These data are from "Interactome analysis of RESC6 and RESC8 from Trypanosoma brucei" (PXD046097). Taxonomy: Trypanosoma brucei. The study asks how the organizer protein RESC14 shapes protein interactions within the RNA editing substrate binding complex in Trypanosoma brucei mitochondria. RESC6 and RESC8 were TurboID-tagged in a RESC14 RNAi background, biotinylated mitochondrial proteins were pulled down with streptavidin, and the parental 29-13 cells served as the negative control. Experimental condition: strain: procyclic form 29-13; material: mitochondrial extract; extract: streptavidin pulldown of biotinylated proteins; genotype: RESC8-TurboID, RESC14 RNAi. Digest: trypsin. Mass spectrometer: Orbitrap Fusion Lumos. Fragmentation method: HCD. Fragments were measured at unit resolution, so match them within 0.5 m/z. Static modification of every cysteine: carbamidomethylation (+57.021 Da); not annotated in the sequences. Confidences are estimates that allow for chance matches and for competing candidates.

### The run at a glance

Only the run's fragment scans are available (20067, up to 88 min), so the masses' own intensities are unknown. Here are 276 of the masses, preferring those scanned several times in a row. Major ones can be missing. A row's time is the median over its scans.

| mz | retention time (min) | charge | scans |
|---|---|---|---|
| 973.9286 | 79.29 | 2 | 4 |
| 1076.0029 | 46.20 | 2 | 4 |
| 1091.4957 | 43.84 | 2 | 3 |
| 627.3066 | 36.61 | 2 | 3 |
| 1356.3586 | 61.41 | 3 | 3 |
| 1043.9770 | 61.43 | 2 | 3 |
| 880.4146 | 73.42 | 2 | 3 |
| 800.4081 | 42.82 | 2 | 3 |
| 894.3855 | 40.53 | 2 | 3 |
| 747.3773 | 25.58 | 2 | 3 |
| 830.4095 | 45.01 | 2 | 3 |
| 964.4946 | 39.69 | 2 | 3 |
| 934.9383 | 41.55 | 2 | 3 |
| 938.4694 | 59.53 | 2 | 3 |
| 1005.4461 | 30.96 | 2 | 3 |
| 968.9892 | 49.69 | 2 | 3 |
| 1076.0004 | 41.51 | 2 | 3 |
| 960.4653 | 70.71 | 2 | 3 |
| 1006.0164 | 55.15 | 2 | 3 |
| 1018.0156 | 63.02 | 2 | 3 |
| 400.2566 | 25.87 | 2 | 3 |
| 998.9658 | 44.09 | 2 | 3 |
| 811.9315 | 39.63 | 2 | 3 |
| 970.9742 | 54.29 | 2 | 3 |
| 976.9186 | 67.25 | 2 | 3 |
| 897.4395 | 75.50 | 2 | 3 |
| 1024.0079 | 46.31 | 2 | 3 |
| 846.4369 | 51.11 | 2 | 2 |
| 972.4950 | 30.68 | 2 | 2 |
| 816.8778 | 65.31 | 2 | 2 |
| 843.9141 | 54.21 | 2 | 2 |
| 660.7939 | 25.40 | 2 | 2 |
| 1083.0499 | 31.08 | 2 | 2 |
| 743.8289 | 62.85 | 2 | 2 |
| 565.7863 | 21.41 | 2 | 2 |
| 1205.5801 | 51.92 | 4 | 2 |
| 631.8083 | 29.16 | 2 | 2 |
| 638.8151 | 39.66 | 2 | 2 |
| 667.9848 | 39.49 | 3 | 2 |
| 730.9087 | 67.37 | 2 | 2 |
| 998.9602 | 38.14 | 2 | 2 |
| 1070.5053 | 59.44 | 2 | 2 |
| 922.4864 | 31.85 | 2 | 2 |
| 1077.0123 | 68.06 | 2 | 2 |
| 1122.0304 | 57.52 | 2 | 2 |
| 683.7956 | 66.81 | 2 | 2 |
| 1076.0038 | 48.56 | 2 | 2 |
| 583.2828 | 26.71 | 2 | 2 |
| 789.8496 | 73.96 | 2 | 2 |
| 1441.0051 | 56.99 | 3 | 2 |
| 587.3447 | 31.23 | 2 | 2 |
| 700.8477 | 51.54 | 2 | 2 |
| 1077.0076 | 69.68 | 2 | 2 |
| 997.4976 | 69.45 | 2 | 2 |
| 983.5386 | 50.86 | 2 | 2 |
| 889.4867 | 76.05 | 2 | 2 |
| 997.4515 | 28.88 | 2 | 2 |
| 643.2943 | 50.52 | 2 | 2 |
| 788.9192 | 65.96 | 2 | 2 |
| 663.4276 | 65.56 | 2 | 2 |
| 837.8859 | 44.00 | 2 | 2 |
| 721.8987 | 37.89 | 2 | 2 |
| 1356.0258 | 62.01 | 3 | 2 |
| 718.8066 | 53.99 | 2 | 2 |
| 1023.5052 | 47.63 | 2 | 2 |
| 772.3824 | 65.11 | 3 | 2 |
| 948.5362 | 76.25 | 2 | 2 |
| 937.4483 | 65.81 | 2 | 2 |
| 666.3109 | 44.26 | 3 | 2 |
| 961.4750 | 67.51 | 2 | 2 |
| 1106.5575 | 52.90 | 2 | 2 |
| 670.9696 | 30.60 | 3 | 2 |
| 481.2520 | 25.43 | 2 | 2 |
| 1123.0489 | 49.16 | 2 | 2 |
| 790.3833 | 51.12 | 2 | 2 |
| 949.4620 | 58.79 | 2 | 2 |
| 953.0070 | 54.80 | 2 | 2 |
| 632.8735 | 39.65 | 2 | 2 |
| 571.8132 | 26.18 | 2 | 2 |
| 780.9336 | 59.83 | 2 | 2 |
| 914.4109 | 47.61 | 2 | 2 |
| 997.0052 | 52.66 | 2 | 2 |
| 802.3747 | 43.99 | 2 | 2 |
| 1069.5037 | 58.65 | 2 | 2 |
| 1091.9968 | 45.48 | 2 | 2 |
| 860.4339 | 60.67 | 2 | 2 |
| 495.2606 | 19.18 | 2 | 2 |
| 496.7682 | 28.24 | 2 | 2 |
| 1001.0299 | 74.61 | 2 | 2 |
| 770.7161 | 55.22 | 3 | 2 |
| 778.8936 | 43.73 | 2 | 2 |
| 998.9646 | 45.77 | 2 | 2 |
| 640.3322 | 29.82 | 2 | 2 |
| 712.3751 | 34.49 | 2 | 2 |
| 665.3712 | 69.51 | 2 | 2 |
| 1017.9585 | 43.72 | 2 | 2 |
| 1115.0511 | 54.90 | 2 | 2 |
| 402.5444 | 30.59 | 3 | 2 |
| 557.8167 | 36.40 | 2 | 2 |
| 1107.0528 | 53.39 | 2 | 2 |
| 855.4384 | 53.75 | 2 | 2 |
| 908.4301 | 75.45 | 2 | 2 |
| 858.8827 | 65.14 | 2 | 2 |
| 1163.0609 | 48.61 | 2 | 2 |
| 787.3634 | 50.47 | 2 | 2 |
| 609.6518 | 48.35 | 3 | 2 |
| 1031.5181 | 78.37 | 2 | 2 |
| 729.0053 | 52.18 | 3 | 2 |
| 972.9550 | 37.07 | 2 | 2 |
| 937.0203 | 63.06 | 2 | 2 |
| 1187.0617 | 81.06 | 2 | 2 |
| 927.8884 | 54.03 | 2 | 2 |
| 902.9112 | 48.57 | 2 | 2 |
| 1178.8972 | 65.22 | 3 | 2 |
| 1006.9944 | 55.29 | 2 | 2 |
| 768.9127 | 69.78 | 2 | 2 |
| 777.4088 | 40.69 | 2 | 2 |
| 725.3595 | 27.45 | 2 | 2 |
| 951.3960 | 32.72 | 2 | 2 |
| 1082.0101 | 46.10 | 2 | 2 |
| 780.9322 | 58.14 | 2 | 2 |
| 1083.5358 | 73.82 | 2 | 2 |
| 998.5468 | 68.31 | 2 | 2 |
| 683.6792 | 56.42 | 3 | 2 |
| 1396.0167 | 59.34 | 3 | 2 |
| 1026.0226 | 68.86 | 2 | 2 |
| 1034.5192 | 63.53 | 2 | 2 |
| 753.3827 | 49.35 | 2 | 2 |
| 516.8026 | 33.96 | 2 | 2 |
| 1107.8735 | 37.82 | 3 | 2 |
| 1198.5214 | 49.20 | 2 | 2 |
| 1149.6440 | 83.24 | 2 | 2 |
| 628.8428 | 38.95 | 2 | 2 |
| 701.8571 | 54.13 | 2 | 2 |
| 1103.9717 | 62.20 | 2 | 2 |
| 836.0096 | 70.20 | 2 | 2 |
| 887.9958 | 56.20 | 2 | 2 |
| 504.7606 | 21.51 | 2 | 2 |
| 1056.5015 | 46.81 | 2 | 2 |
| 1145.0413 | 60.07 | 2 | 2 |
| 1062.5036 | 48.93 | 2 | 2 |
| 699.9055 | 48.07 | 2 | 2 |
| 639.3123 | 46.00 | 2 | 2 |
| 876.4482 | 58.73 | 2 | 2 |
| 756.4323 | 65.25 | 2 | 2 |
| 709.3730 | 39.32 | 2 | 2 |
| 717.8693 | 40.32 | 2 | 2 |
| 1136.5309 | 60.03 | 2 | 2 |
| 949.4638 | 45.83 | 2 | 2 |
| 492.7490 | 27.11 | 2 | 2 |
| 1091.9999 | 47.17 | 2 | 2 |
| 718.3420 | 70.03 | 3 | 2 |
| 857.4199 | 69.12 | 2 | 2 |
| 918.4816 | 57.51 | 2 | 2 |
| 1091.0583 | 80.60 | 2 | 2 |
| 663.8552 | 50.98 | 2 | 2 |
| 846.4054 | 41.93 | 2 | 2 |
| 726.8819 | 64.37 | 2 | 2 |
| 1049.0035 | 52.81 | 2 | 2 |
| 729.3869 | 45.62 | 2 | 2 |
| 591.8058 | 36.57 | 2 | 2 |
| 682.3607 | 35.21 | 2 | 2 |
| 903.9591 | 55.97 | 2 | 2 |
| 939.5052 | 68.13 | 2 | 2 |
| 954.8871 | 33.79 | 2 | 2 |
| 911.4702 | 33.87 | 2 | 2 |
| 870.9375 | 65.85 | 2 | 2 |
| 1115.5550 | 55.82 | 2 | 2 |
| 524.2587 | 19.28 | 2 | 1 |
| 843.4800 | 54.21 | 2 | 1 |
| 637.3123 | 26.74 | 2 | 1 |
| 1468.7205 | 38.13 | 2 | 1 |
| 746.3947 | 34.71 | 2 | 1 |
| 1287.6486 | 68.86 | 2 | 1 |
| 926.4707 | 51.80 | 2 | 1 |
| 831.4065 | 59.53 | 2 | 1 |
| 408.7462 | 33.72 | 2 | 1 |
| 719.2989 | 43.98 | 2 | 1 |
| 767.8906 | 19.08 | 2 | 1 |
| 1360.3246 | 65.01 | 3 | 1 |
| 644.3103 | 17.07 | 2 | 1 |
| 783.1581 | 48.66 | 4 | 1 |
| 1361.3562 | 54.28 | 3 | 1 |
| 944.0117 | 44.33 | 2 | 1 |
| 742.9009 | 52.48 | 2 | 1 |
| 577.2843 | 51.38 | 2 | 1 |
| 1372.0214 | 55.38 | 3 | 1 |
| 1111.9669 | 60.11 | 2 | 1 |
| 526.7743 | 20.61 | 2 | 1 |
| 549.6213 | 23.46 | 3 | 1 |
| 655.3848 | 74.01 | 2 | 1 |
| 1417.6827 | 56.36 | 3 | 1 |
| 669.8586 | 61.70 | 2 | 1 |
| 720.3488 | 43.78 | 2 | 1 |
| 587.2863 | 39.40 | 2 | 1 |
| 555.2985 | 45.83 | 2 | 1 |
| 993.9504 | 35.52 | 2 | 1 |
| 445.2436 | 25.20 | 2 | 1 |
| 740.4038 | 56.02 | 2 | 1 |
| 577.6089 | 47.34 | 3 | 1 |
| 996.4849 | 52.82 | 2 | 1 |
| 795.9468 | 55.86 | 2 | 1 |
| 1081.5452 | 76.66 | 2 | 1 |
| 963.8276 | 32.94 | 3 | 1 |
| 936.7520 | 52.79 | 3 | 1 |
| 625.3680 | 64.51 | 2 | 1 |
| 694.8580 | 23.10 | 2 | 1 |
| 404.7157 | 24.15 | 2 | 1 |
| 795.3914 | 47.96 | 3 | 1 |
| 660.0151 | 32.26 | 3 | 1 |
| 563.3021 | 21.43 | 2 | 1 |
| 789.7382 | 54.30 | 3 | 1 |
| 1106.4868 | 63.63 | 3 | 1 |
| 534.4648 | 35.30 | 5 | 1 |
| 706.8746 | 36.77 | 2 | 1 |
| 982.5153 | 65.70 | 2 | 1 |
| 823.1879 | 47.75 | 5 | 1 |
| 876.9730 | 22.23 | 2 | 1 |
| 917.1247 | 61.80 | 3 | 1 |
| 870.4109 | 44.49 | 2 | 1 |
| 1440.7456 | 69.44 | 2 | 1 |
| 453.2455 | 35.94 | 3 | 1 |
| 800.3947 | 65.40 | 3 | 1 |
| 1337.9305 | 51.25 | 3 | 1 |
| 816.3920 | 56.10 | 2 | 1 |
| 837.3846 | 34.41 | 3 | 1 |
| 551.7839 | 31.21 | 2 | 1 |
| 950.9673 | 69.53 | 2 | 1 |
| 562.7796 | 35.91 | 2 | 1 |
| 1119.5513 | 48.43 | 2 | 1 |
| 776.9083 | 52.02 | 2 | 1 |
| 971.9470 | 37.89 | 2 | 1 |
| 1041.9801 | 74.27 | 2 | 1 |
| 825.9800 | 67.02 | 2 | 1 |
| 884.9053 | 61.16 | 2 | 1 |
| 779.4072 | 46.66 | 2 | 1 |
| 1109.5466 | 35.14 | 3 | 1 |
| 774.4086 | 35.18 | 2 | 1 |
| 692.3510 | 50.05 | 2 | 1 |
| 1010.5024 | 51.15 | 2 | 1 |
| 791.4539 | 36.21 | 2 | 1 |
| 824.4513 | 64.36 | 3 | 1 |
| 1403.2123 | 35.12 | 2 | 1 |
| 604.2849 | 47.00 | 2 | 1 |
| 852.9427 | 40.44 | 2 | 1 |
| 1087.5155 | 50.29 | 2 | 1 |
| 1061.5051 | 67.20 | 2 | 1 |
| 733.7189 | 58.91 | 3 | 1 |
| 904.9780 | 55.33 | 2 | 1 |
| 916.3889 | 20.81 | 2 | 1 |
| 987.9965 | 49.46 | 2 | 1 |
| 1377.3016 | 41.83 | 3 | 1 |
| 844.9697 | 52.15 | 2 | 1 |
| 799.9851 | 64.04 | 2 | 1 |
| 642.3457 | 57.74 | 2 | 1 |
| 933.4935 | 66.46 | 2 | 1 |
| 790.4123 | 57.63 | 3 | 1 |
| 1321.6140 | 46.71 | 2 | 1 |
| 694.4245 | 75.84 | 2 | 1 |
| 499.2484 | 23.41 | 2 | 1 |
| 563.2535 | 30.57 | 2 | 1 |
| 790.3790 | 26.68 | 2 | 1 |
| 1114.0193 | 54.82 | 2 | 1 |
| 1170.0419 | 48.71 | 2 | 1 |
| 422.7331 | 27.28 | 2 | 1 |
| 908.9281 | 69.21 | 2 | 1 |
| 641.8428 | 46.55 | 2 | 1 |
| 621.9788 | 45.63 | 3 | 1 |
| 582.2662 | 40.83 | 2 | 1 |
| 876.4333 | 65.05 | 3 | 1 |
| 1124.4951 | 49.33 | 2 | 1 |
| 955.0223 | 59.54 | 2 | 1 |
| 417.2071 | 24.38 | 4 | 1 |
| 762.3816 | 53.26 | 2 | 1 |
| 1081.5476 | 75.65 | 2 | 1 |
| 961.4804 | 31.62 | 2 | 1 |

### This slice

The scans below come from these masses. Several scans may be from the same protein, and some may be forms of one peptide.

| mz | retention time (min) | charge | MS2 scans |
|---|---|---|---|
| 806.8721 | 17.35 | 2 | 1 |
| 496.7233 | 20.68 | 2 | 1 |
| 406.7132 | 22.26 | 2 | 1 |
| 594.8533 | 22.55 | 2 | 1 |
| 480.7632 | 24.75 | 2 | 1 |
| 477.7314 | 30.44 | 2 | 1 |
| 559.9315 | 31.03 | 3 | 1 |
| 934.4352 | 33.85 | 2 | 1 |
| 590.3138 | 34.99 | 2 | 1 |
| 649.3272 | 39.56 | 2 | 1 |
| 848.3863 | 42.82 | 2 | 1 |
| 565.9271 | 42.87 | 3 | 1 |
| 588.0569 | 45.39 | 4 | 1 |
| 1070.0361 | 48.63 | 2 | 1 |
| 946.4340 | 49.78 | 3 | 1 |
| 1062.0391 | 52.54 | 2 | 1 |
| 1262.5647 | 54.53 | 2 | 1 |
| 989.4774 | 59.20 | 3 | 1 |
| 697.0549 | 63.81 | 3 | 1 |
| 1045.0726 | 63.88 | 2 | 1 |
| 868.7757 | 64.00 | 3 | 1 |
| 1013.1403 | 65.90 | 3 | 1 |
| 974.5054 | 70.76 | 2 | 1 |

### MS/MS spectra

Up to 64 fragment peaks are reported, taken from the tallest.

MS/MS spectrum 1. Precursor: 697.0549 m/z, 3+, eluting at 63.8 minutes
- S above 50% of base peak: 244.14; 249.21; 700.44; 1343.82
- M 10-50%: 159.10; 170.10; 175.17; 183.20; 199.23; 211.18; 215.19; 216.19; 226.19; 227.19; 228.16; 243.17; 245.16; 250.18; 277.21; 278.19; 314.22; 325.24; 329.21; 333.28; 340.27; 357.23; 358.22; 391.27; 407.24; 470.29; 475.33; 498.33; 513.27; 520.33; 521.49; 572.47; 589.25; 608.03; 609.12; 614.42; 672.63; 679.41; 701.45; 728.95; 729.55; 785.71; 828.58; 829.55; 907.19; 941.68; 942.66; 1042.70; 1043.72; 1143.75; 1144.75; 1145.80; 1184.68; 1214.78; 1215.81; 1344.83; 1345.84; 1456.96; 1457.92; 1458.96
Candidate: LYNEIIEATTIKPWLER
Confidence: 99%
Fragment ions:
- 175.17: y1
- 700.44: y5
- 828.58: y6
- 941.68: y7
- 1042.70: y8
- 1143.75: y9
- 572.47: y9²⁺
- 1214.78: y10
- 608.03: y10²⁺
- 1343.82: y11
- 672.63: y11²⁺
- 1456.96: y12
- 728.95: y12²⁺
- 785.71: y13²⁺
- 907.19: y15²⁺
- 277.21: b2
- 391.27: b3
- 520.33: b4
- 249.21: a2
- 159.10: W immonium
- 701.45: y5+i
- 829.55: y6+i
- 942.66: y7+i
- 1043.72: y8+i
- 1144.75: y9+i
- 1215.81: y10+i
- 1344.83: y11+i
- 1457.92: y12+i

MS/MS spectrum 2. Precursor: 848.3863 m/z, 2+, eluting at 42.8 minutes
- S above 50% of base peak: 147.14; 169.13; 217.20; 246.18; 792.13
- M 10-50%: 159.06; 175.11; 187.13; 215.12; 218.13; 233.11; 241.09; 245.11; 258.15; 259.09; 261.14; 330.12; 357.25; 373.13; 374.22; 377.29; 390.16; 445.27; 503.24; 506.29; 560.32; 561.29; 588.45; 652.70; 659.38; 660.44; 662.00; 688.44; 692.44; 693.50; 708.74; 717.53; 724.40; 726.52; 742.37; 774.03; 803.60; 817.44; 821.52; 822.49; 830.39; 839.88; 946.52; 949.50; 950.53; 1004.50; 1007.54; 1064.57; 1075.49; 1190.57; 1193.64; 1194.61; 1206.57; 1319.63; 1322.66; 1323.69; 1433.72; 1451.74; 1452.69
Candidate: IMEEEDKEWEMVK
Confidence: 99%
Fragment ions:
- 147.14: y1
- 246.18: y2
- 377.29: y3
- 506.29: y4
- 692.44: y5
- 821.52: y6
- 949.50: y7
- 1064.57: y8
- 1193.64: y9
- 1322.66: y10
- 662.00: y10²⁺
- 1451.74: y11
- 726.52: y11²⁺
- 792.13: y12²⁺
- 245.11: b2
- 374.22: b3
- 503.24: b4
- 1004.50: b8
- 1190.57: b9
- 1319.63: b10
- 1433.72: y11-H2O
- 217.20: a2
- 159.06: W immonium
- 693.50: y5+i
- 950.53: y7+i
- 1194.61: y9+i
- 1323.69: y10+i
- 1452.69: y11+i

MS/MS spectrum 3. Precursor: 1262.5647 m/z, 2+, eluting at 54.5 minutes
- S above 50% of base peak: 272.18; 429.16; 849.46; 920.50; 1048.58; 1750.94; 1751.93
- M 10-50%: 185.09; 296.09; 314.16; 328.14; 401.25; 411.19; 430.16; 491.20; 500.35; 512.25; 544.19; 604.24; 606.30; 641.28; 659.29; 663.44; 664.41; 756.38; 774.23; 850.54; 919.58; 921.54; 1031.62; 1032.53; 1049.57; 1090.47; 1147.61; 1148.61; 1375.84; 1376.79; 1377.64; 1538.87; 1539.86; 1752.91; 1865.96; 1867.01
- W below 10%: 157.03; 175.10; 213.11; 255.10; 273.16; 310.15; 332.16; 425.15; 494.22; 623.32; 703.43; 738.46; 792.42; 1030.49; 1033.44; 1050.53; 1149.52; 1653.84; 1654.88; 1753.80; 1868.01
Candidate: ETDPSEDPDYDLVQAGEYVEPR
Confidence: 99%
Fragment ions:
- 175.10: y1
- 272.18: y2
- 401.25: y3
- 500.35: y4
- 663.44: y5
- 792.42: y6
- 849.46: y7
- 920.50: y8
- 1048.58: y9
- 1147.61: y10
- 1375.84: y12
- 1538.87: y13
- 1653.84: y14
- 1750.94: y15
- 1865.96: y16
- 659.29: b6
- 774.23: b7
- 1149.52: b10
- 1377.64: b12
- 1030.49: y9-H2O
- 1031.62: y9-NH3
- 1032.53: y18-H2O²⁺
- 213.11: b2-H2O
- 328.14: b3-H2O
- 425.15: b4-H2O
- 512.25: b5-H2O
- 641.28: b6-H2O
- 756.38: b7-H2O
- 664.41: y5+i
- 850.54: y7+i
- 921.54: y8+i
- 1049.57: y9+i
- 1148.61: y10+i
- 1376.79: y12+i
- 1539.86: y13+i
- 1654.88: y14+i
- 1751.93: y15+i
- 1867.01: y16+i

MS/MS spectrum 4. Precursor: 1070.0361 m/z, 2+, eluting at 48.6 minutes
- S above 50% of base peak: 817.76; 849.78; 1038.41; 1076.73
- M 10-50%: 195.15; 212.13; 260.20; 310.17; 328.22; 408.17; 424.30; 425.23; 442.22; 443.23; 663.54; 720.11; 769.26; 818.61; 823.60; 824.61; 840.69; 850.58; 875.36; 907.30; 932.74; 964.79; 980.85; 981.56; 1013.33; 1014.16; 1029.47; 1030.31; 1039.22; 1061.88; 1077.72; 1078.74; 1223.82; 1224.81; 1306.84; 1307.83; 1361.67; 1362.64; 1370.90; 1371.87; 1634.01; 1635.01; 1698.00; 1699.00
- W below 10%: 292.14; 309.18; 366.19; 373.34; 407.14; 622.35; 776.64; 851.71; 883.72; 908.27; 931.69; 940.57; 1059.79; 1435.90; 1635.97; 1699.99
Candidate: NPDDPTEM[Oxidation]FPRPPQQILK
Confidence: 99%
Fragment ions:
- 260.20: y2
- 373.34: y3
- 823.60: y7
- 1076.73: y9
- 1223.82: y10
- 1370.90: y11
- 1698.00: y14
- 849.78: y14²⁺
- 907.30: y15²⁺
- 964.79: y16²⁺
- 1013.33: y17²⁺
- 212.13: b2
- 442.22: b4
- 769.26: b7
- 940.57: b16²⁺
- 840.69: y14-H2O²⁺
- 195.15: b2-NH3
- 309.18: b3-H2O
- 310.17: b3-NH3
- 424.30: b4-H2O
- 425.23: b4-NH3
- 622.35: b6-H2O
- 443.23: b4+i
- 824.61: y7+i
- 1077.72: y9+i
- 1224.81: y10+i
- 1371.87: y11+i
- 1699.00: y14+i

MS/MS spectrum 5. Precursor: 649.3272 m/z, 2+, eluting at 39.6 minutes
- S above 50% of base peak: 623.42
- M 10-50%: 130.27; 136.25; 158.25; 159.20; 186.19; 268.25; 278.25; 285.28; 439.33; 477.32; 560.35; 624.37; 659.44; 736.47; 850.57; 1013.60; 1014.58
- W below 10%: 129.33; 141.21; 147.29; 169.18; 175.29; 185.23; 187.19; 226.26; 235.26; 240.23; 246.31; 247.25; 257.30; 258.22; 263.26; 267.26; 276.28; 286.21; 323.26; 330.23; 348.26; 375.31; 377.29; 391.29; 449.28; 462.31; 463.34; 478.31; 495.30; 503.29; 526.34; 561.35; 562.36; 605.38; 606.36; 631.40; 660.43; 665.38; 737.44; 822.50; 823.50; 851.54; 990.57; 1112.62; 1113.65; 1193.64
Candidate: NAVYNIPSYEK
Confidence: 99%
Fragment ions:
- 147.29: y1
- 276.28: y2
- 439.33: y3
- 526.34: y4
- 623.42: y5
- 736.47: y6
- 850.57: y7
- 1013.60: y8
- 1112.62: y9
- 186.19: b2
- 285.28: b3
- 562.36: b5
- 130.27: y1-NH3
- 258.22: y2-H2O
- 605.38: y5-H2O
- 169.18: b2-NH3
- 267.26: b3-H2O
- 268.25: b3-NH3
- 158.25: a2
- 257.30: a3
- 136.25: Y immonium
- 624.37: y5+i
- 737.44: y6+i
- 851.54: y7+i
- 1014.58: y8+i
- 1113.65: y9+i

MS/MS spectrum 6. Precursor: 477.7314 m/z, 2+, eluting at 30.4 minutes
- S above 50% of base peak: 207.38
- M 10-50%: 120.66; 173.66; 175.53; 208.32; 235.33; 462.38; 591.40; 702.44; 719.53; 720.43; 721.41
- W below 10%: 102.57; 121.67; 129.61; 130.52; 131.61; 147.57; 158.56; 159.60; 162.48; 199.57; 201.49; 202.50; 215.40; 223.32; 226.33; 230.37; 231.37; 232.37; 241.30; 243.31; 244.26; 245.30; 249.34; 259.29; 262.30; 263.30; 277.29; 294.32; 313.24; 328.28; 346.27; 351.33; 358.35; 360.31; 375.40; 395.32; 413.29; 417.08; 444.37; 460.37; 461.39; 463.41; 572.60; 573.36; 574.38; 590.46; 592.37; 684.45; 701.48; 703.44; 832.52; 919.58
Candidate: SFEESISR
Confidence: 99%
Fragment ions:
- 262.30: y2
- 375.40: y3
- 462.38: y4
- 591.40: y5
- 720.43: y6
- 235.33: b2
- 245.30: y2-NH3
- 358.35: y3-NH3
- 444.37: y4-H2O
- 573.36: y5-H2O
- 702.44: y6-H2O
- 346.27: b3-H2O
- 207.38: a2
- 463.41: y4+i
- 592.37: y5+i
- 721.41: y6+i

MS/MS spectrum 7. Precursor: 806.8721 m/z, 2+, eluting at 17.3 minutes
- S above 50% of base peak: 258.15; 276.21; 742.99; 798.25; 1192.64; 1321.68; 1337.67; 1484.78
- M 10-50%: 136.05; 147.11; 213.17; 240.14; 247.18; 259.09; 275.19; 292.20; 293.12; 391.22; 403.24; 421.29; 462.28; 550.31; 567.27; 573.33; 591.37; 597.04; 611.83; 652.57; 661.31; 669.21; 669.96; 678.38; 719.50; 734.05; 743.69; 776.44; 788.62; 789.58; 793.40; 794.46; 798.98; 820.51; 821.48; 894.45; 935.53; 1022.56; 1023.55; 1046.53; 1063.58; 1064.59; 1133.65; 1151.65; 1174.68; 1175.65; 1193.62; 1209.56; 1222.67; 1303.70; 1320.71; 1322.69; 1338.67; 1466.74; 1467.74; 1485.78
Candidate: KYEEQDTKEADEK
Confidence: 99%
Fragment ions:
- 147.11: y1
- 276.21: y2
- 391.22: y3
- 462.28: y4
- 591.37: y5
- 719.50: y6
- 820.51: y7
- 935.53: y8
- 1063.58: y9
- 1192.64: y10
- 597.04: y10²⁺
- 1321.68: y11
- 1484.78: y12
- 742.99: y12²⁺
- 292.20: b2
- 421.29: b3
- 550.31: b4
- 678.38: b5
- 793.40: b6
- 894.45: b7
- 1022.56: b8
- 1151.65: b9
- 1222.67: b10
- 611.83: b10²⁺
- 1337.67: b11
- 1466.74: b12
- 573.33: y5-H2O
- 1046.53: y9-NH3
- 1174.68: y10-H2O
- 1303.70: y11-H2O
- 652.57: y11-H2O²⁺
- 275.19: b2-NH3
- 403.24: b3-H2O
- 776.44: b6-NH3
- 1133.65: b9-H2O
- 1320.71: b11-NH3
- 661.31: y11²⁺ or b5-NH3
- 734.05: b12²⁺ or y12-H2O²⁺
- 798.25: prec-H2O²⁺
- 136.05: Y immonium
- 794.46: b6+i
- 821.48: y7+i
- 1064.59: y9+i
- 1193.62: y10+i
- 1322.69: y11+i
- 1338.67: b11+i
- 1485.78: y12+i

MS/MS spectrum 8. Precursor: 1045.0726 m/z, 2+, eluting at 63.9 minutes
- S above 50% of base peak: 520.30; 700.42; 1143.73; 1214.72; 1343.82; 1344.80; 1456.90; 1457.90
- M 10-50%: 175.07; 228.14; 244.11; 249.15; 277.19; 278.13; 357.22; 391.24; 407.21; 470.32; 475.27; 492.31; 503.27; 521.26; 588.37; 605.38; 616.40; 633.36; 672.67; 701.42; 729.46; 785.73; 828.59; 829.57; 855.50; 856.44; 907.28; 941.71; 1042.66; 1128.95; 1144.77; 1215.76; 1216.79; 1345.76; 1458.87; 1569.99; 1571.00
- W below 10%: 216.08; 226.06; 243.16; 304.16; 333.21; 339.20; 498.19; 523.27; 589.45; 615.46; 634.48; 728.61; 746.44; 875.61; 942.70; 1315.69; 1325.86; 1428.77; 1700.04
The same neutral mass as scan 1, at another charge and at about the same time. Recurring here: scan 1's y8, y9, y10, y11, y11²⁺, y12, y13²⁺ and y15²⁺.
Candidate: LYNEIIEATTIKPWLER
Confidence: 99%
Fragment ions:
- 175.07: y1
- 304.16: y2
- 700.42: y5
- 828.59: y6
- 941.71: y7
- 1042.66: y8
- 1143.73: y9
- 1214.72: y10
- 1343.82: y11
- 672.67: y11²⁺
- 1456.90: y12
- 1569.99: y13
- 785.73: y13²⁺
- 907.28: y15²⁺
- 277.19: b2
- 391.24: b3
- 520.30: b4
- 633.36: b5
- 746.44: b6
- 875.61: b7
- 1325.86: y11-H2O
- 503.27: b4-NH3
- 615.46: b5-H2O
- 616.40: b5-NH3
- 728.61: b6-H2O
- 729.46: b6-NH3
- 249.15: a2
- 492.31: a4
- 605.38: a5
- 521.26: b4+i
- 634.48: b5+i
- 701.42: y5+i
- 829.57: y6+i
- 942.70: y7+i
- 1144.77: y9+i
- 1215.76: y10+i
- 1344.80: y11+i
- 1457.90: y12+i
- 1571.00: y13+i

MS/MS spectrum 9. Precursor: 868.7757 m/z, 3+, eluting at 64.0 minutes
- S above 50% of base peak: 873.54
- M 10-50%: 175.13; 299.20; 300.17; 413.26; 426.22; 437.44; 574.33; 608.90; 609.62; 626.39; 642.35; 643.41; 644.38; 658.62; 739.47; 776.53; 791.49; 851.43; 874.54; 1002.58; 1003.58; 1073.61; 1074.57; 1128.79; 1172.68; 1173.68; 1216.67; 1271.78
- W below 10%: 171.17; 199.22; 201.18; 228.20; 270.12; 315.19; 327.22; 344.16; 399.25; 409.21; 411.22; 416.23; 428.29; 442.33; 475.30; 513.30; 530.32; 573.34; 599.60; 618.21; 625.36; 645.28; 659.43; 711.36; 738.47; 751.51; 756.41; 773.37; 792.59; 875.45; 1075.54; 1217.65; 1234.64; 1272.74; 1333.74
Candidate: VGGLSTEFPNMTVVVAEPSDVNSVR
Confidence: 99%
Fragment ions:
- 175.13: y1
- 475.30: y4
- 574.33: y5
- 776.53: y7
- 873.54: y8
- 437.44: y8²⁺
- 1073.61: y10
- 1172.68: y11
- 1271.78: y12
- 327.22: b4
- 644.38: b7
- 791.49: b8
- 1234.64: b12
- 1333.74: b13
- 626.39: b7-H2O
- 773.37: b8-H2O
- 1216.67: b12-H2O
- 608.90: b12-H2O²⁺
- 658.62: b13-H2O²⁺
- 1002.58: y9 or b10
- 645.28: b7+i
- 792.59: b8+i
- 874.54: y8+i
- 1074.57: y10+i
- 1173.68: y11+i
- 1217.65: b12-H2O+i
- 1272.74: y12+i

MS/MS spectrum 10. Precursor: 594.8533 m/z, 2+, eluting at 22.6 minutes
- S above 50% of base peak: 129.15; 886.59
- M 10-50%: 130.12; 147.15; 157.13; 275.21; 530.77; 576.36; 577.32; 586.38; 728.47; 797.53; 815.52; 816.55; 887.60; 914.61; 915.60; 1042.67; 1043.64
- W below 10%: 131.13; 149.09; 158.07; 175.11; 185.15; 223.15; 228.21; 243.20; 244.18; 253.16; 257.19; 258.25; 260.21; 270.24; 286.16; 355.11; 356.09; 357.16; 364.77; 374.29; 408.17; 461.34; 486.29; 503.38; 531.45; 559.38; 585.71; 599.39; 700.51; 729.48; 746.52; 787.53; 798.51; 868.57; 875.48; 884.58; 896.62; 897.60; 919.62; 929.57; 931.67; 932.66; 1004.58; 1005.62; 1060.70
Candidate: LRSEIESVKK
Confidence: 99%
Fragment ions:
- 147.15: y1
- 275.21: y2
- 374.29: y3
- 461.34: y4
- 919.62: y8
- 270.24: b2
- 486.29: b4
- 599.39: b5
- 728.47: b6
- 815.52: b7
- 914.61: b8
- 1042.67: b9
- 129.15: y1-H2O
- 257.19: y2-H2O
- 253.16: b2-NH3
- 797.53: b7-H2O
- 896.62: b8-H2O
- 700.51: a6
- 787.53: a7
- 886.59: a8
- 729.48: b6+i
- 816.55: b7+i
- 915.60: b8+i
- 1043.64: b9+i

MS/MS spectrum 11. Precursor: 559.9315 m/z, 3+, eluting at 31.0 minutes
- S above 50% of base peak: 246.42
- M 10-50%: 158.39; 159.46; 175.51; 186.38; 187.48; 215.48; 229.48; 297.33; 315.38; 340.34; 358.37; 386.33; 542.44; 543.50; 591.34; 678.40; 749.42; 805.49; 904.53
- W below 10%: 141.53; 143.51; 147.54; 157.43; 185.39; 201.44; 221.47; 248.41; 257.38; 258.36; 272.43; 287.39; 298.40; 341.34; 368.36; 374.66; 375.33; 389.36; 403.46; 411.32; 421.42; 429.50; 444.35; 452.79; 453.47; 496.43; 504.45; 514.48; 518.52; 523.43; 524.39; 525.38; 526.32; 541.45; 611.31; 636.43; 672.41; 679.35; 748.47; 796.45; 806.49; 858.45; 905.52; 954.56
Candidate: WKEDLADAASSDNQK
Confidence: 99%
Fragment ions:
- 389.36: y3
- 591.34: y5
- 678.40: y6
- 749.42: y7
- 375.33: y7²⁺
- 315.38: b2
- 158.39: b2²⁺
- 444.35: b3
- 672.41: b5
- 858.45: b7
- 297.33: b2-H2O
- 679.35: y6+i

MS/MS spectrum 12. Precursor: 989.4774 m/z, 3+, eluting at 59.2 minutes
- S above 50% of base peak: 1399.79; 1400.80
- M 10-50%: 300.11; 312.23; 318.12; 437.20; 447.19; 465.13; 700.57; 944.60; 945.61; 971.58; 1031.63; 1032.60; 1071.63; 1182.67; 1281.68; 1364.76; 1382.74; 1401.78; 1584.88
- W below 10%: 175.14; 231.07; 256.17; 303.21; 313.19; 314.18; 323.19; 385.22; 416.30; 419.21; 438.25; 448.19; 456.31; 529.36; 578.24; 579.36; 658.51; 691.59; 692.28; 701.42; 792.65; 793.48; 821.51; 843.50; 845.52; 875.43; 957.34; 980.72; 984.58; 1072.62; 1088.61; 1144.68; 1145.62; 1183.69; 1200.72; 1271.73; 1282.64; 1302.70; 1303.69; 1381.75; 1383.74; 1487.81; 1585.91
Candidate: GFGEVNPTHDGAVTPSEAESYYEILGVK
Confidence: 99%
Fragment ions:
- 303.21: y3
- 416.30: y4
- 529.36: y5
- 658.51: y6
- 821.51: y7
- 984.58: y8
- 1071.63: y9
- 1200.72: y10
- 1271.73: y11
- 1400.80: y12
- 1487.81: y13
- 1584.88: y14
- 843.50: y15²⁺
- 957.34: y18²⁺
- 1381.75: y26²⁺
- 1281.68: b13
- 1382.74: b14
- 1364.76: b14-H2O
- 1072.62: y9+i
- 1282.64: b13+i
- 1401.78: y12+i
- 1585.91: y14+i

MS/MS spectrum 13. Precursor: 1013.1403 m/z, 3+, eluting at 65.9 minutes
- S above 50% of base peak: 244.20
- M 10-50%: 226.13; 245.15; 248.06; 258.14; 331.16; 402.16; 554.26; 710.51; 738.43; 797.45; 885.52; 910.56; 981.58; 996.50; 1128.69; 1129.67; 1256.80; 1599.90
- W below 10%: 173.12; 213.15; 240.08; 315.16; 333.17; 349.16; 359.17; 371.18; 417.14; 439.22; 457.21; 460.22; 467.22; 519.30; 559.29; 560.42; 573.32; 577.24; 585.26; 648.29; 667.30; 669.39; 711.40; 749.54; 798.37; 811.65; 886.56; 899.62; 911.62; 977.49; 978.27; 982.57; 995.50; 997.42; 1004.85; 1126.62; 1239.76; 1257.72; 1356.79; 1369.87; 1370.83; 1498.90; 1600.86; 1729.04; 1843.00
Candidate: SCTAEDFNAAQDQTELQFALSHITDPK
Confidence: 99%
Fragment ions:
- 244.20: y2
- 359.17: y3
- 460.22: y4
- 573.32: y5
- 710.51: y6
- 797.45: y7
- 910.56: y8
- 981.58: y9
- 1128.69: y10
- 1256.80: y11
- 1369.87: y12
- 1498.90: y13
- 1599.90: y14
- 1843.00: y16
- 248.06: b2
- 349.16: b3
- 996.50: b9
- 226.13: y2-H2O
- 1239.76: y11-NH3
- 331.16: b3-H2O
- 402.16: b4-H2O
- 711.40: y6+i
- 798.37: y7+i
- 911.62: y8+i
- 982.57: y9+i
- 997.42: b9+i
- 1129.67: y10+i
- 1257.72: y11+i
- 1370.83: y12+i
- 1600.86: y14+i

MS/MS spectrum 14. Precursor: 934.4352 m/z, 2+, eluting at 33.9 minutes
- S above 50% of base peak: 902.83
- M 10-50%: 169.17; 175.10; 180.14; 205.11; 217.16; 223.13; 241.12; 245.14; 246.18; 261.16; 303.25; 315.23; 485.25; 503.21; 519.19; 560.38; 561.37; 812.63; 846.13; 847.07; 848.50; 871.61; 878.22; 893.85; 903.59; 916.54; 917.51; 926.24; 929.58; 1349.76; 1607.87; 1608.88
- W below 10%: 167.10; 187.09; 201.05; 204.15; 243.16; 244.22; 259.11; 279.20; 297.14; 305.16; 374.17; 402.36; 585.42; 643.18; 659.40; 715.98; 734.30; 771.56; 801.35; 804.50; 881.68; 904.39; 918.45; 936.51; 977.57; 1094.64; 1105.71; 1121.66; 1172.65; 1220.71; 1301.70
Candidate: IM[Oxidation]EEEDKEWEMVKR
Confidence: 99%
Fragment ions:
- 175.10: y1
- 303.25: y2
- 402.36: y3
- 848.50: y6
- 977.57: y7
- 1105.71: y8
- 1220.71: y9
- 1349.76: y10
- 1607.87: y12
- 804.50: y12²⁺
- 878.22: y13²⁺
- 261.16: b2
- 519.19: b4
- 243.16: b2-H2O
- 1608.88: y12+i

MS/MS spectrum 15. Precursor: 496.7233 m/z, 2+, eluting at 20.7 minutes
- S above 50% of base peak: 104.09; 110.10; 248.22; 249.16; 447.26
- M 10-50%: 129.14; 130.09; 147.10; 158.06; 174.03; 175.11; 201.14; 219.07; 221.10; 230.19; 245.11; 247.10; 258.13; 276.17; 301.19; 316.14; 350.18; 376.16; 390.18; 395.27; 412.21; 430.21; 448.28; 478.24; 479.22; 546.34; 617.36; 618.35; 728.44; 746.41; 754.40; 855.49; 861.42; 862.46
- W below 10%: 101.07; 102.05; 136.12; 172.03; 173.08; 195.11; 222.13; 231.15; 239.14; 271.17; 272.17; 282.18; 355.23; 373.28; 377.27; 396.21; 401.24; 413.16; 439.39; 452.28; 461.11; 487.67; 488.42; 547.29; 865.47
Candidate: MDEAVGNEK
Confidence: 99%
Fragment ions:
- 147.10: y1
- 276.17: y2
- 390.18: y3
- 447.26: y4
- 546.34: y5
- 617.36: y6
- 746.41: y7
- 861.42: y8
- 247.10: b2
- 376.16: b3
- 129.14: y1-H2O
- 728.44: y7-H2O
- 219.07: a2
- 487.67: prec-H2O²⁺
- 448.28: y4+i
- 547.29: y5+i
- 618.35: y6+i
- 862.46: y8+i

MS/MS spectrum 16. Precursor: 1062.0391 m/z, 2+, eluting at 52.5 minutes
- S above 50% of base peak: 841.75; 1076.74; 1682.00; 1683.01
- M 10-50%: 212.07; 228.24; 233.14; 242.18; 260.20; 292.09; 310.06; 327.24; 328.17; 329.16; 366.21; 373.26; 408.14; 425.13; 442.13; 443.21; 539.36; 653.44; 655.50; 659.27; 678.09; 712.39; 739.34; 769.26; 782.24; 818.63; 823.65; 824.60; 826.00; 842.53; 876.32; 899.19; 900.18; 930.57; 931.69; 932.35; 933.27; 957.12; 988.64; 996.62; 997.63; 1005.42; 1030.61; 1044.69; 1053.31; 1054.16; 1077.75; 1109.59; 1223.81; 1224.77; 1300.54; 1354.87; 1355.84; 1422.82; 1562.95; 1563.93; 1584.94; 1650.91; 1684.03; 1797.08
Compared with scan 4, the neutral mass is about 15.99 Da lighter. The peaks in common include scan 4's b2, b4, b7, y2, y3, y7, y9 and y10. Moved by the same mass, divided by the ion's charge: scan 4's y11 to 1354.87, y14 to 1682.00, y14²⁺ to 841.75, y15²⁺ to 899.19, y17²⁺ to 1005.42.
Candidate: NPDDPTEMFPRPPQQILK
Confidence: 99%
Fragment ions:
- 260.20: y2
- 373.26: y3
- 823.65: y7
- 1076.74: y9
- 1223.81: y10
- 1354.87: y11
- 678.09: y11²⁺
- 1584.94: y13
- 1682.00: y14
- 841.75: y14²⁺
- 1797.08: y15
- 899.19: y15²⁺
- 1005.42: y17²⁺
- 212.07: b2
- 327.24: b3
- 442.13: b4
- 539.36: b5
- 769.26: b7
- 1300.54: b11
- 242.18: y2-H2O
- 310.06: b3-NH3
- 425.13: b4-NH3
- 1053.31: prec-H2O²⁺
- 443.21: b4+i
- 824.60: y7+i
- 1077.75: y9+i
- 1224.77: y10+i
- 1355.84: y11+i
- 1683.01: y14+i

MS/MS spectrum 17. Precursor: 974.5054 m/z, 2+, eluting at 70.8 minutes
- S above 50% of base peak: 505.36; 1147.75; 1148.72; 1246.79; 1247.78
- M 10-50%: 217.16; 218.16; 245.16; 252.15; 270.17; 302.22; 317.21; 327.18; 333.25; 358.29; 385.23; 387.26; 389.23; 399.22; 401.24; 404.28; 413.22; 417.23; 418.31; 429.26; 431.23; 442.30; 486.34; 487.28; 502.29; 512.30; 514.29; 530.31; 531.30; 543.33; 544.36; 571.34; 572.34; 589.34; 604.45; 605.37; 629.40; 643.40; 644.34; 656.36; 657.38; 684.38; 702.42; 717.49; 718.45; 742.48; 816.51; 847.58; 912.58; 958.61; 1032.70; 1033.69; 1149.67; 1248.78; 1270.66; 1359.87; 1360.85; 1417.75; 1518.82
Candidate: GDDGPFLVDSEVIVSTVAK
Confidence: 99%
Fragment ions:
- 418.31: y4
- 505.36: y5
- 604.45: y6
- 717.49: y7
- 816.51: y8
- 1032.70: y10
- 1147.75: y11
- 1246.79: y12
- 1359.87: y13
- 442.30: b5
- 589.34: b6
- 702.42: b7
- 270.17: b3-H2O
- 327.18: b4-H2O
- 571.34: b6-H2O
- 684.38: b7-H2O
- 317.21: y3 or a4
- 605.37: y6+i
- 718.45: y7+i
- 1033.69: y10+i
- 1148.72: y11+i
- 1247.78: y12+i
- 1360.85: y13+i

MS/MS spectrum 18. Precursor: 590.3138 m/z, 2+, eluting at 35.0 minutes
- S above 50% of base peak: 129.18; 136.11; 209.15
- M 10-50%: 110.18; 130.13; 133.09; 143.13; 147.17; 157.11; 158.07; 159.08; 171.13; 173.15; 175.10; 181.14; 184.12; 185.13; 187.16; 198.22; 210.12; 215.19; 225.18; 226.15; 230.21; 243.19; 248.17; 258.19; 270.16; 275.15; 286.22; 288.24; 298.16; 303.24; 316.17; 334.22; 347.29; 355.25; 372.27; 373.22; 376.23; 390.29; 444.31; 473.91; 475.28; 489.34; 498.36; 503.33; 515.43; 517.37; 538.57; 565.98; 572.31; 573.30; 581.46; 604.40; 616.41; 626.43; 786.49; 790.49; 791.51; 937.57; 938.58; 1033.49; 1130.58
Candidate: NKFWEGAVTK
Confidence: 99%
Fragment ions:
- 147.17: y1
- 248.17: y2
- 347.29: y3
- 475.28: y5
- 604.40: y6
- 790.49: y7
- 937.57: y8
- 243.19: b2
- 390.29: b3
- 1033.49: b9
- 129.18: y1-H2O
- 230.21: y2-H2O
- 225.18: b2-H2O
- 226.15: b2-NH3
- 372.27: b3-H2O
- 373.22: b3-NH3
- 215.19: a2
- 581.46: prec-H2O²⁺
- 159.08: W immonium
- 791.51: y7+i
- 938.58: y8+i

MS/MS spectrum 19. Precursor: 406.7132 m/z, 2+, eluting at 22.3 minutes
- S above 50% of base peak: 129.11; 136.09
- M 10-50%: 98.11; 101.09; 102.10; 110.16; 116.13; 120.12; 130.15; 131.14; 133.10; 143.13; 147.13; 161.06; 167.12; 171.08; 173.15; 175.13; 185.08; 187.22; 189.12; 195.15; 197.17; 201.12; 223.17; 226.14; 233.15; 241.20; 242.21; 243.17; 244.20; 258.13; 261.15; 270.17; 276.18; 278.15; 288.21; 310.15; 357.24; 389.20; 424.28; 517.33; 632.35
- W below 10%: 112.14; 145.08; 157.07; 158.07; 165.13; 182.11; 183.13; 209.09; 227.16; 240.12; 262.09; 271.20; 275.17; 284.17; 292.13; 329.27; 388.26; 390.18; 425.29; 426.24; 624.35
Candidate: TSSLYNK
Confidence: 99%
Fragment ions:
- 147.13: y1
- 261.15: y2
- 424.28: y3
- 624.35: y5
- 189.12: b2
- 276.18: b3
- 389.20: b4
- 129.11: y1-H2O
- 243.17: y2-H2O
- 171.08: b2-H2O
- 258.13: b3-H2O
- 161.06: a2
- 136.09: Y immonium
- 425.29: y3+i

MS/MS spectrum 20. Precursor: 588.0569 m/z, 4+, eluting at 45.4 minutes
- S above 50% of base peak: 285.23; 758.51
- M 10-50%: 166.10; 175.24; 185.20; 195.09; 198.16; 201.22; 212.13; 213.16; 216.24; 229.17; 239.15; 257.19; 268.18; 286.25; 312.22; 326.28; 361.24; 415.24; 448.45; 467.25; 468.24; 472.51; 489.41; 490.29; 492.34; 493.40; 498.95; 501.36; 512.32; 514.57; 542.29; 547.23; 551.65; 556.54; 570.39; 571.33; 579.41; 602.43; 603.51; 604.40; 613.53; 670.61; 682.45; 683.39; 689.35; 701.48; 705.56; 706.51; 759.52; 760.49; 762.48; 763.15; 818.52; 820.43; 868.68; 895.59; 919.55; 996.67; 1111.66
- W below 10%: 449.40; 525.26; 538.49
Candidate: FHGGSKPDLADLDTHGVLQSVR
Confidence: 99%
Fragment ions:
- 175.24: y1
- 361.24: y3
- 489.41: y4
- 602.43: y5
- 701.48: y6
- 758.51: y7
- 895.59: y8
- 448.45: y8²⁺
- 996.67: y9
- 498.95: y9²⁺
- 1111.66: y10
- 556.54: y10²⁺
- 670.61: y12²⁺
- 762.48: y14²⁺
- 868.68: y16²⁺
- 285.23: b2
- 468.24: b5-H2O
- 257.19: a2
- 759.52: y7+i

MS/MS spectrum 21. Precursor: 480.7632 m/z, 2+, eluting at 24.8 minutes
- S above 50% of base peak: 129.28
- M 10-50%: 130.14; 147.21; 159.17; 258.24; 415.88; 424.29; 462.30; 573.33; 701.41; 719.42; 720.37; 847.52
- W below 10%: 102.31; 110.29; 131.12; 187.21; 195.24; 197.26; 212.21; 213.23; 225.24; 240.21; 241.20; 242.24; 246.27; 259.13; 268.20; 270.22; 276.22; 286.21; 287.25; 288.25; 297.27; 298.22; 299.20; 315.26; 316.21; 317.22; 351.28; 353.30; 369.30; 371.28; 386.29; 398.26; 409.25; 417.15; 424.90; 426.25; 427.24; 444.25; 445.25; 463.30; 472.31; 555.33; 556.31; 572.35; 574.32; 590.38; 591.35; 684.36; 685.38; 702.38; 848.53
Candidate: LKEQWEK
Confidence: 99%
Fragment ions:
- 147.21: y1
- 276.22: y2
- 462.30: y3
- 590.38: y4
- 719.42: y5
- 847.52: y6
- 424.29: y6²⁺
- 242.24: b2
- 371.28: b3
- 129.28: y1-H2O
- 258.24: y2-H2O
- 444.25: y3-H2O
- 572.35: y4-H2O
- 573.33: y4-NH3
- 701.41: y5-H2O
- 225.24: b2-NH3
- 353.30: b3-H2O
- 159.17: W immonium
- 463.30: y3+i
- 574.32: y4-NH3+i
- 591.35: y4+i
- 720.37: y5+i
- 848.53: y6+i

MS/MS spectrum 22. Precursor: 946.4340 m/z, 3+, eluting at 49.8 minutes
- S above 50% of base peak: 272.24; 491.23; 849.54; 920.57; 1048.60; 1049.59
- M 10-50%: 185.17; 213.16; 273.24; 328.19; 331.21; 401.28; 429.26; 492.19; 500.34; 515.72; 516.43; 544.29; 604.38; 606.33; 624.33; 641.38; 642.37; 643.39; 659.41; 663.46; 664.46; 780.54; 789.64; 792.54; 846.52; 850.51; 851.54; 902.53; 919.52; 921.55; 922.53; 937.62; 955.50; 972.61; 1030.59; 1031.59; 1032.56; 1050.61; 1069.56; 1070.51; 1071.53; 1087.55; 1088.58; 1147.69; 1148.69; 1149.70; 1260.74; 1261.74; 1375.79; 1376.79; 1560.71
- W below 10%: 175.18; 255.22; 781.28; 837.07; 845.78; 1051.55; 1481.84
Compared with scan 3, the neutral mass is about 313.17 Da heavier. Recurring here: scan 3's y4, y5, y6, y7, y8, y9, y10 and y12. Moved by the same mass: that scan's b6 to 972.61 (b9 here), b7 to 1087.55 (b10 here).
Candidate: QGKETDPSEDPDYDLVQAGEYVEPR
Confidence: 99%
Fragment ions:
- 175.18: y1
- 272.24: y2
- 401.28: y3
- 500.34: y4
- 663.46: y5
- 792.54: y6
- 849.54: y7
- 920.57: y8
- 1048.60: y9
- 1147.69: y10
- 1260.74: y11
- 1375.79: y12
- 659.41: b6
- 972.61: b9
- 1087.55: b10
- 789.64: b14²⁺
- 255.22: y2-NH3
- 902.53: y8-H2O
- 1030.59: y9-H2O
- 1031.59: y9-NH3
- 642.37: b6-NH3
- 955.50: b9-NH3
- 1069.56: b10-H2O
- 1070.51: b10-NH3
- 1560.71: b14-NH3
- 780.54: b14-H2O²⁺
- 837.07: b15-H2O²⁺
- 516.43: a5
- 544.29: b5 or b10²⁺
- 641.38: b6-H2O or b12-H2O²⁺
- 643.39: b6-NH3+i
- 664.46: y5+i
- 850.51: y7+i
- 921.55: y8+i
- 1032.56: y9-NH3+i
- 1049.59: y9+i
- 1071.53: b10-NH3+i
- 1088.58: b10+i
- 1148.69: y10+i
- 1261.74: y11+i
- 1376.79: y12+i

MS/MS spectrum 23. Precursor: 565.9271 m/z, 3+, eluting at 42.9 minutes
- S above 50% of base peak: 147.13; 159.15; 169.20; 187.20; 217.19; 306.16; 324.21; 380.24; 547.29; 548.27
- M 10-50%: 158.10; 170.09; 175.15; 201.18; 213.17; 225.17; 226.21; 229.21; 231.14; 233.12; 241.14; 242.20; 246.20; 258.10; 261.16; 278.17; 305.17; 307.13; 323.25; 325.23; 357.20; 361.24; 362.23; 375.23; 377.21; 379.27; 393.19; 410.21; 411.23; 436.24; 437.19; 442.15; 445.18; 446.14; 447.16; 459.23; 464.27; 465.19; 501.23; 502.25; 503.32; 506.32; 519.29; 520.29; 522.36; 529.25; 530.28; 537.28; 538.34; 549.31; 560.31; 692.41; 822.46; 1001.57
The same neutral mass as scan 2, in a different charge state and at about the same time. The peaks in common include that scan's y1, y2, y3, y4 and y5.
Candidate: IMEEEDKEWEMVK
Confidence: 90%
Fragment ions:
- 147.13: y1
- 246.20: y2
- 377.21: y3
- 506.32: y4
- 692.41: y5
- 229.21: y2-NH3
- 217.19: a2
- 560.31: prec-H2O³⁺
- 159.15: W immonium

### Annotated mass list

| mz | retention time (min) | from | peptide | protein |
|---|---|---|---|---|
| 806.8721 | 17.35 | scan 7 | KYEEQDTKEADEK | Uncharacterized protein (Q4GYF5) |
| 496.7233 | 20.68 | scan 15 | MDEAVGNEK | Tb07.28B13.560 |
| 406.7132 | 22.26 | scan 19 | TSSLYNK | ATPF1G |
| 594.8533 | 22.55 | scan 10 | LRSEIESVKK | - |
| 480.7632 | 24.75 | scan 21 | LKEQWEK | Uncharacterized protein (Q4GYF5) |
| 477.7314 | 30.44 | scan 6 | SFEESISR | Uncharacterized protein (Q4GYF5) |
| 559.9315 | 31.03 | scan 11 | WKEDLADAASSDNQK | ATPF1G |
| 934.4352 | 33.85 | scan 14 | IM[Oxidation]EEEDKEWEMVKR | Uncharacterized protein (Q4GYF5) |
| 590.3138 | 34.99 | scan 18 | NKFWEGAVTK | ATPF1G |
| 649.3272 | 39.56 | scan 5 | NAVYNIPSYEK | ATPF1G |
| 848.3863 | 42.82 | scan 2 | IMEEEDKEWEMVK | Uncharacterized protein (Q4GYF5) |
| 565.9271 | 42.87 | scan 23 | IMEEEDKEWEMVK | Uncharacterized protein (Q4GYF5) |
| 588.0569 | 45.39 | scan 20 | FHGGSKPDLADLDTHGVLQSVR | Tb07.28B13.560 |
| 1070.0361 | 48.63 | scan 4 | NPDDPTEM[Oxidation]FPRPPQQILK | Uncharacterized protein (Q4GYF5) |
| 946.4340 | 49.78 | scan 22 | QGKETDPSEDPDYDLVQAGEYVEPR | Uncharacterized protein (Q4GYF5) |
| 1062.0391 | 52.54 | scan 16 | NPDDPTEMFPRPPQQILK | Uncharacterized protein (Q4GYF5) |
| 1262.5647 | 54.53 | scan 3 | ETDPSEDPDYDLVQAGEYVEPR | Uncharacterized protein (Q4GYF5) |
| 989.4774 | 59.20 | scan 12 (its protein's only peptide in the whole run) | GFGEVNPTHDGAVTPSEAESYYEILGVK | J domain-containing protein (Q388D0) (rests on one peptide) |
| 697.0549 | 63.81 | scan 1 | LYNEIIEATTIKPWLER | Tb07.28B13.560 |
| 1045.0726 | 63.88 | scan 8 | LYNEIIEATTIKPWLER | Tb07.28B13.560 |
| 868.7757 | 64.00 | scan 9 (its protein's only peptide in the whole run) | VGGLSTEFPNMTVVVAEPSDVNSVR | Nucleoside diphosphate kinase, putative (Q38DQ0) (rests on one peptide) |
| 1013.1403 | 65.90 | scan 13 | SCTAEDFNAAQDQTELQFALSHITDPK | Tb07.28B13.560 |
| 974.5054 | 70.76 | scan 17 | GDDGPFLVDSEVIVSTVAK | Tb07.28B13.560 |

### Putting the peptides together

- Scans 1, 8, 13, 15, 17 and 20: 5 peptides of Glutathione-S-transferase/glutaredoxin, putative (Tb07.28B13.560, Q57WG5). These scans cover residues 39-65, 125-143, 258-279 and 283-308 of its 312 residues.
- Scans 2, 3, 4, 6, 7, 14, 16, 21, 22 and 23: 8 peptides of Uncharacterized protein (TB927.1.4230, Q4GYF5). These scans cover residues 140-157, 231-244, 280-304, 363-375 and 379-393 of its 426 residues.
- Scans 5, 11, 18 and 19: 4 peptides of ATP synthase subunit gamma, mitochondrial (ATPF1G, A0A161CFW5). These scans cover residues 172-197, 259-265 and 296-305 of its 305 residues.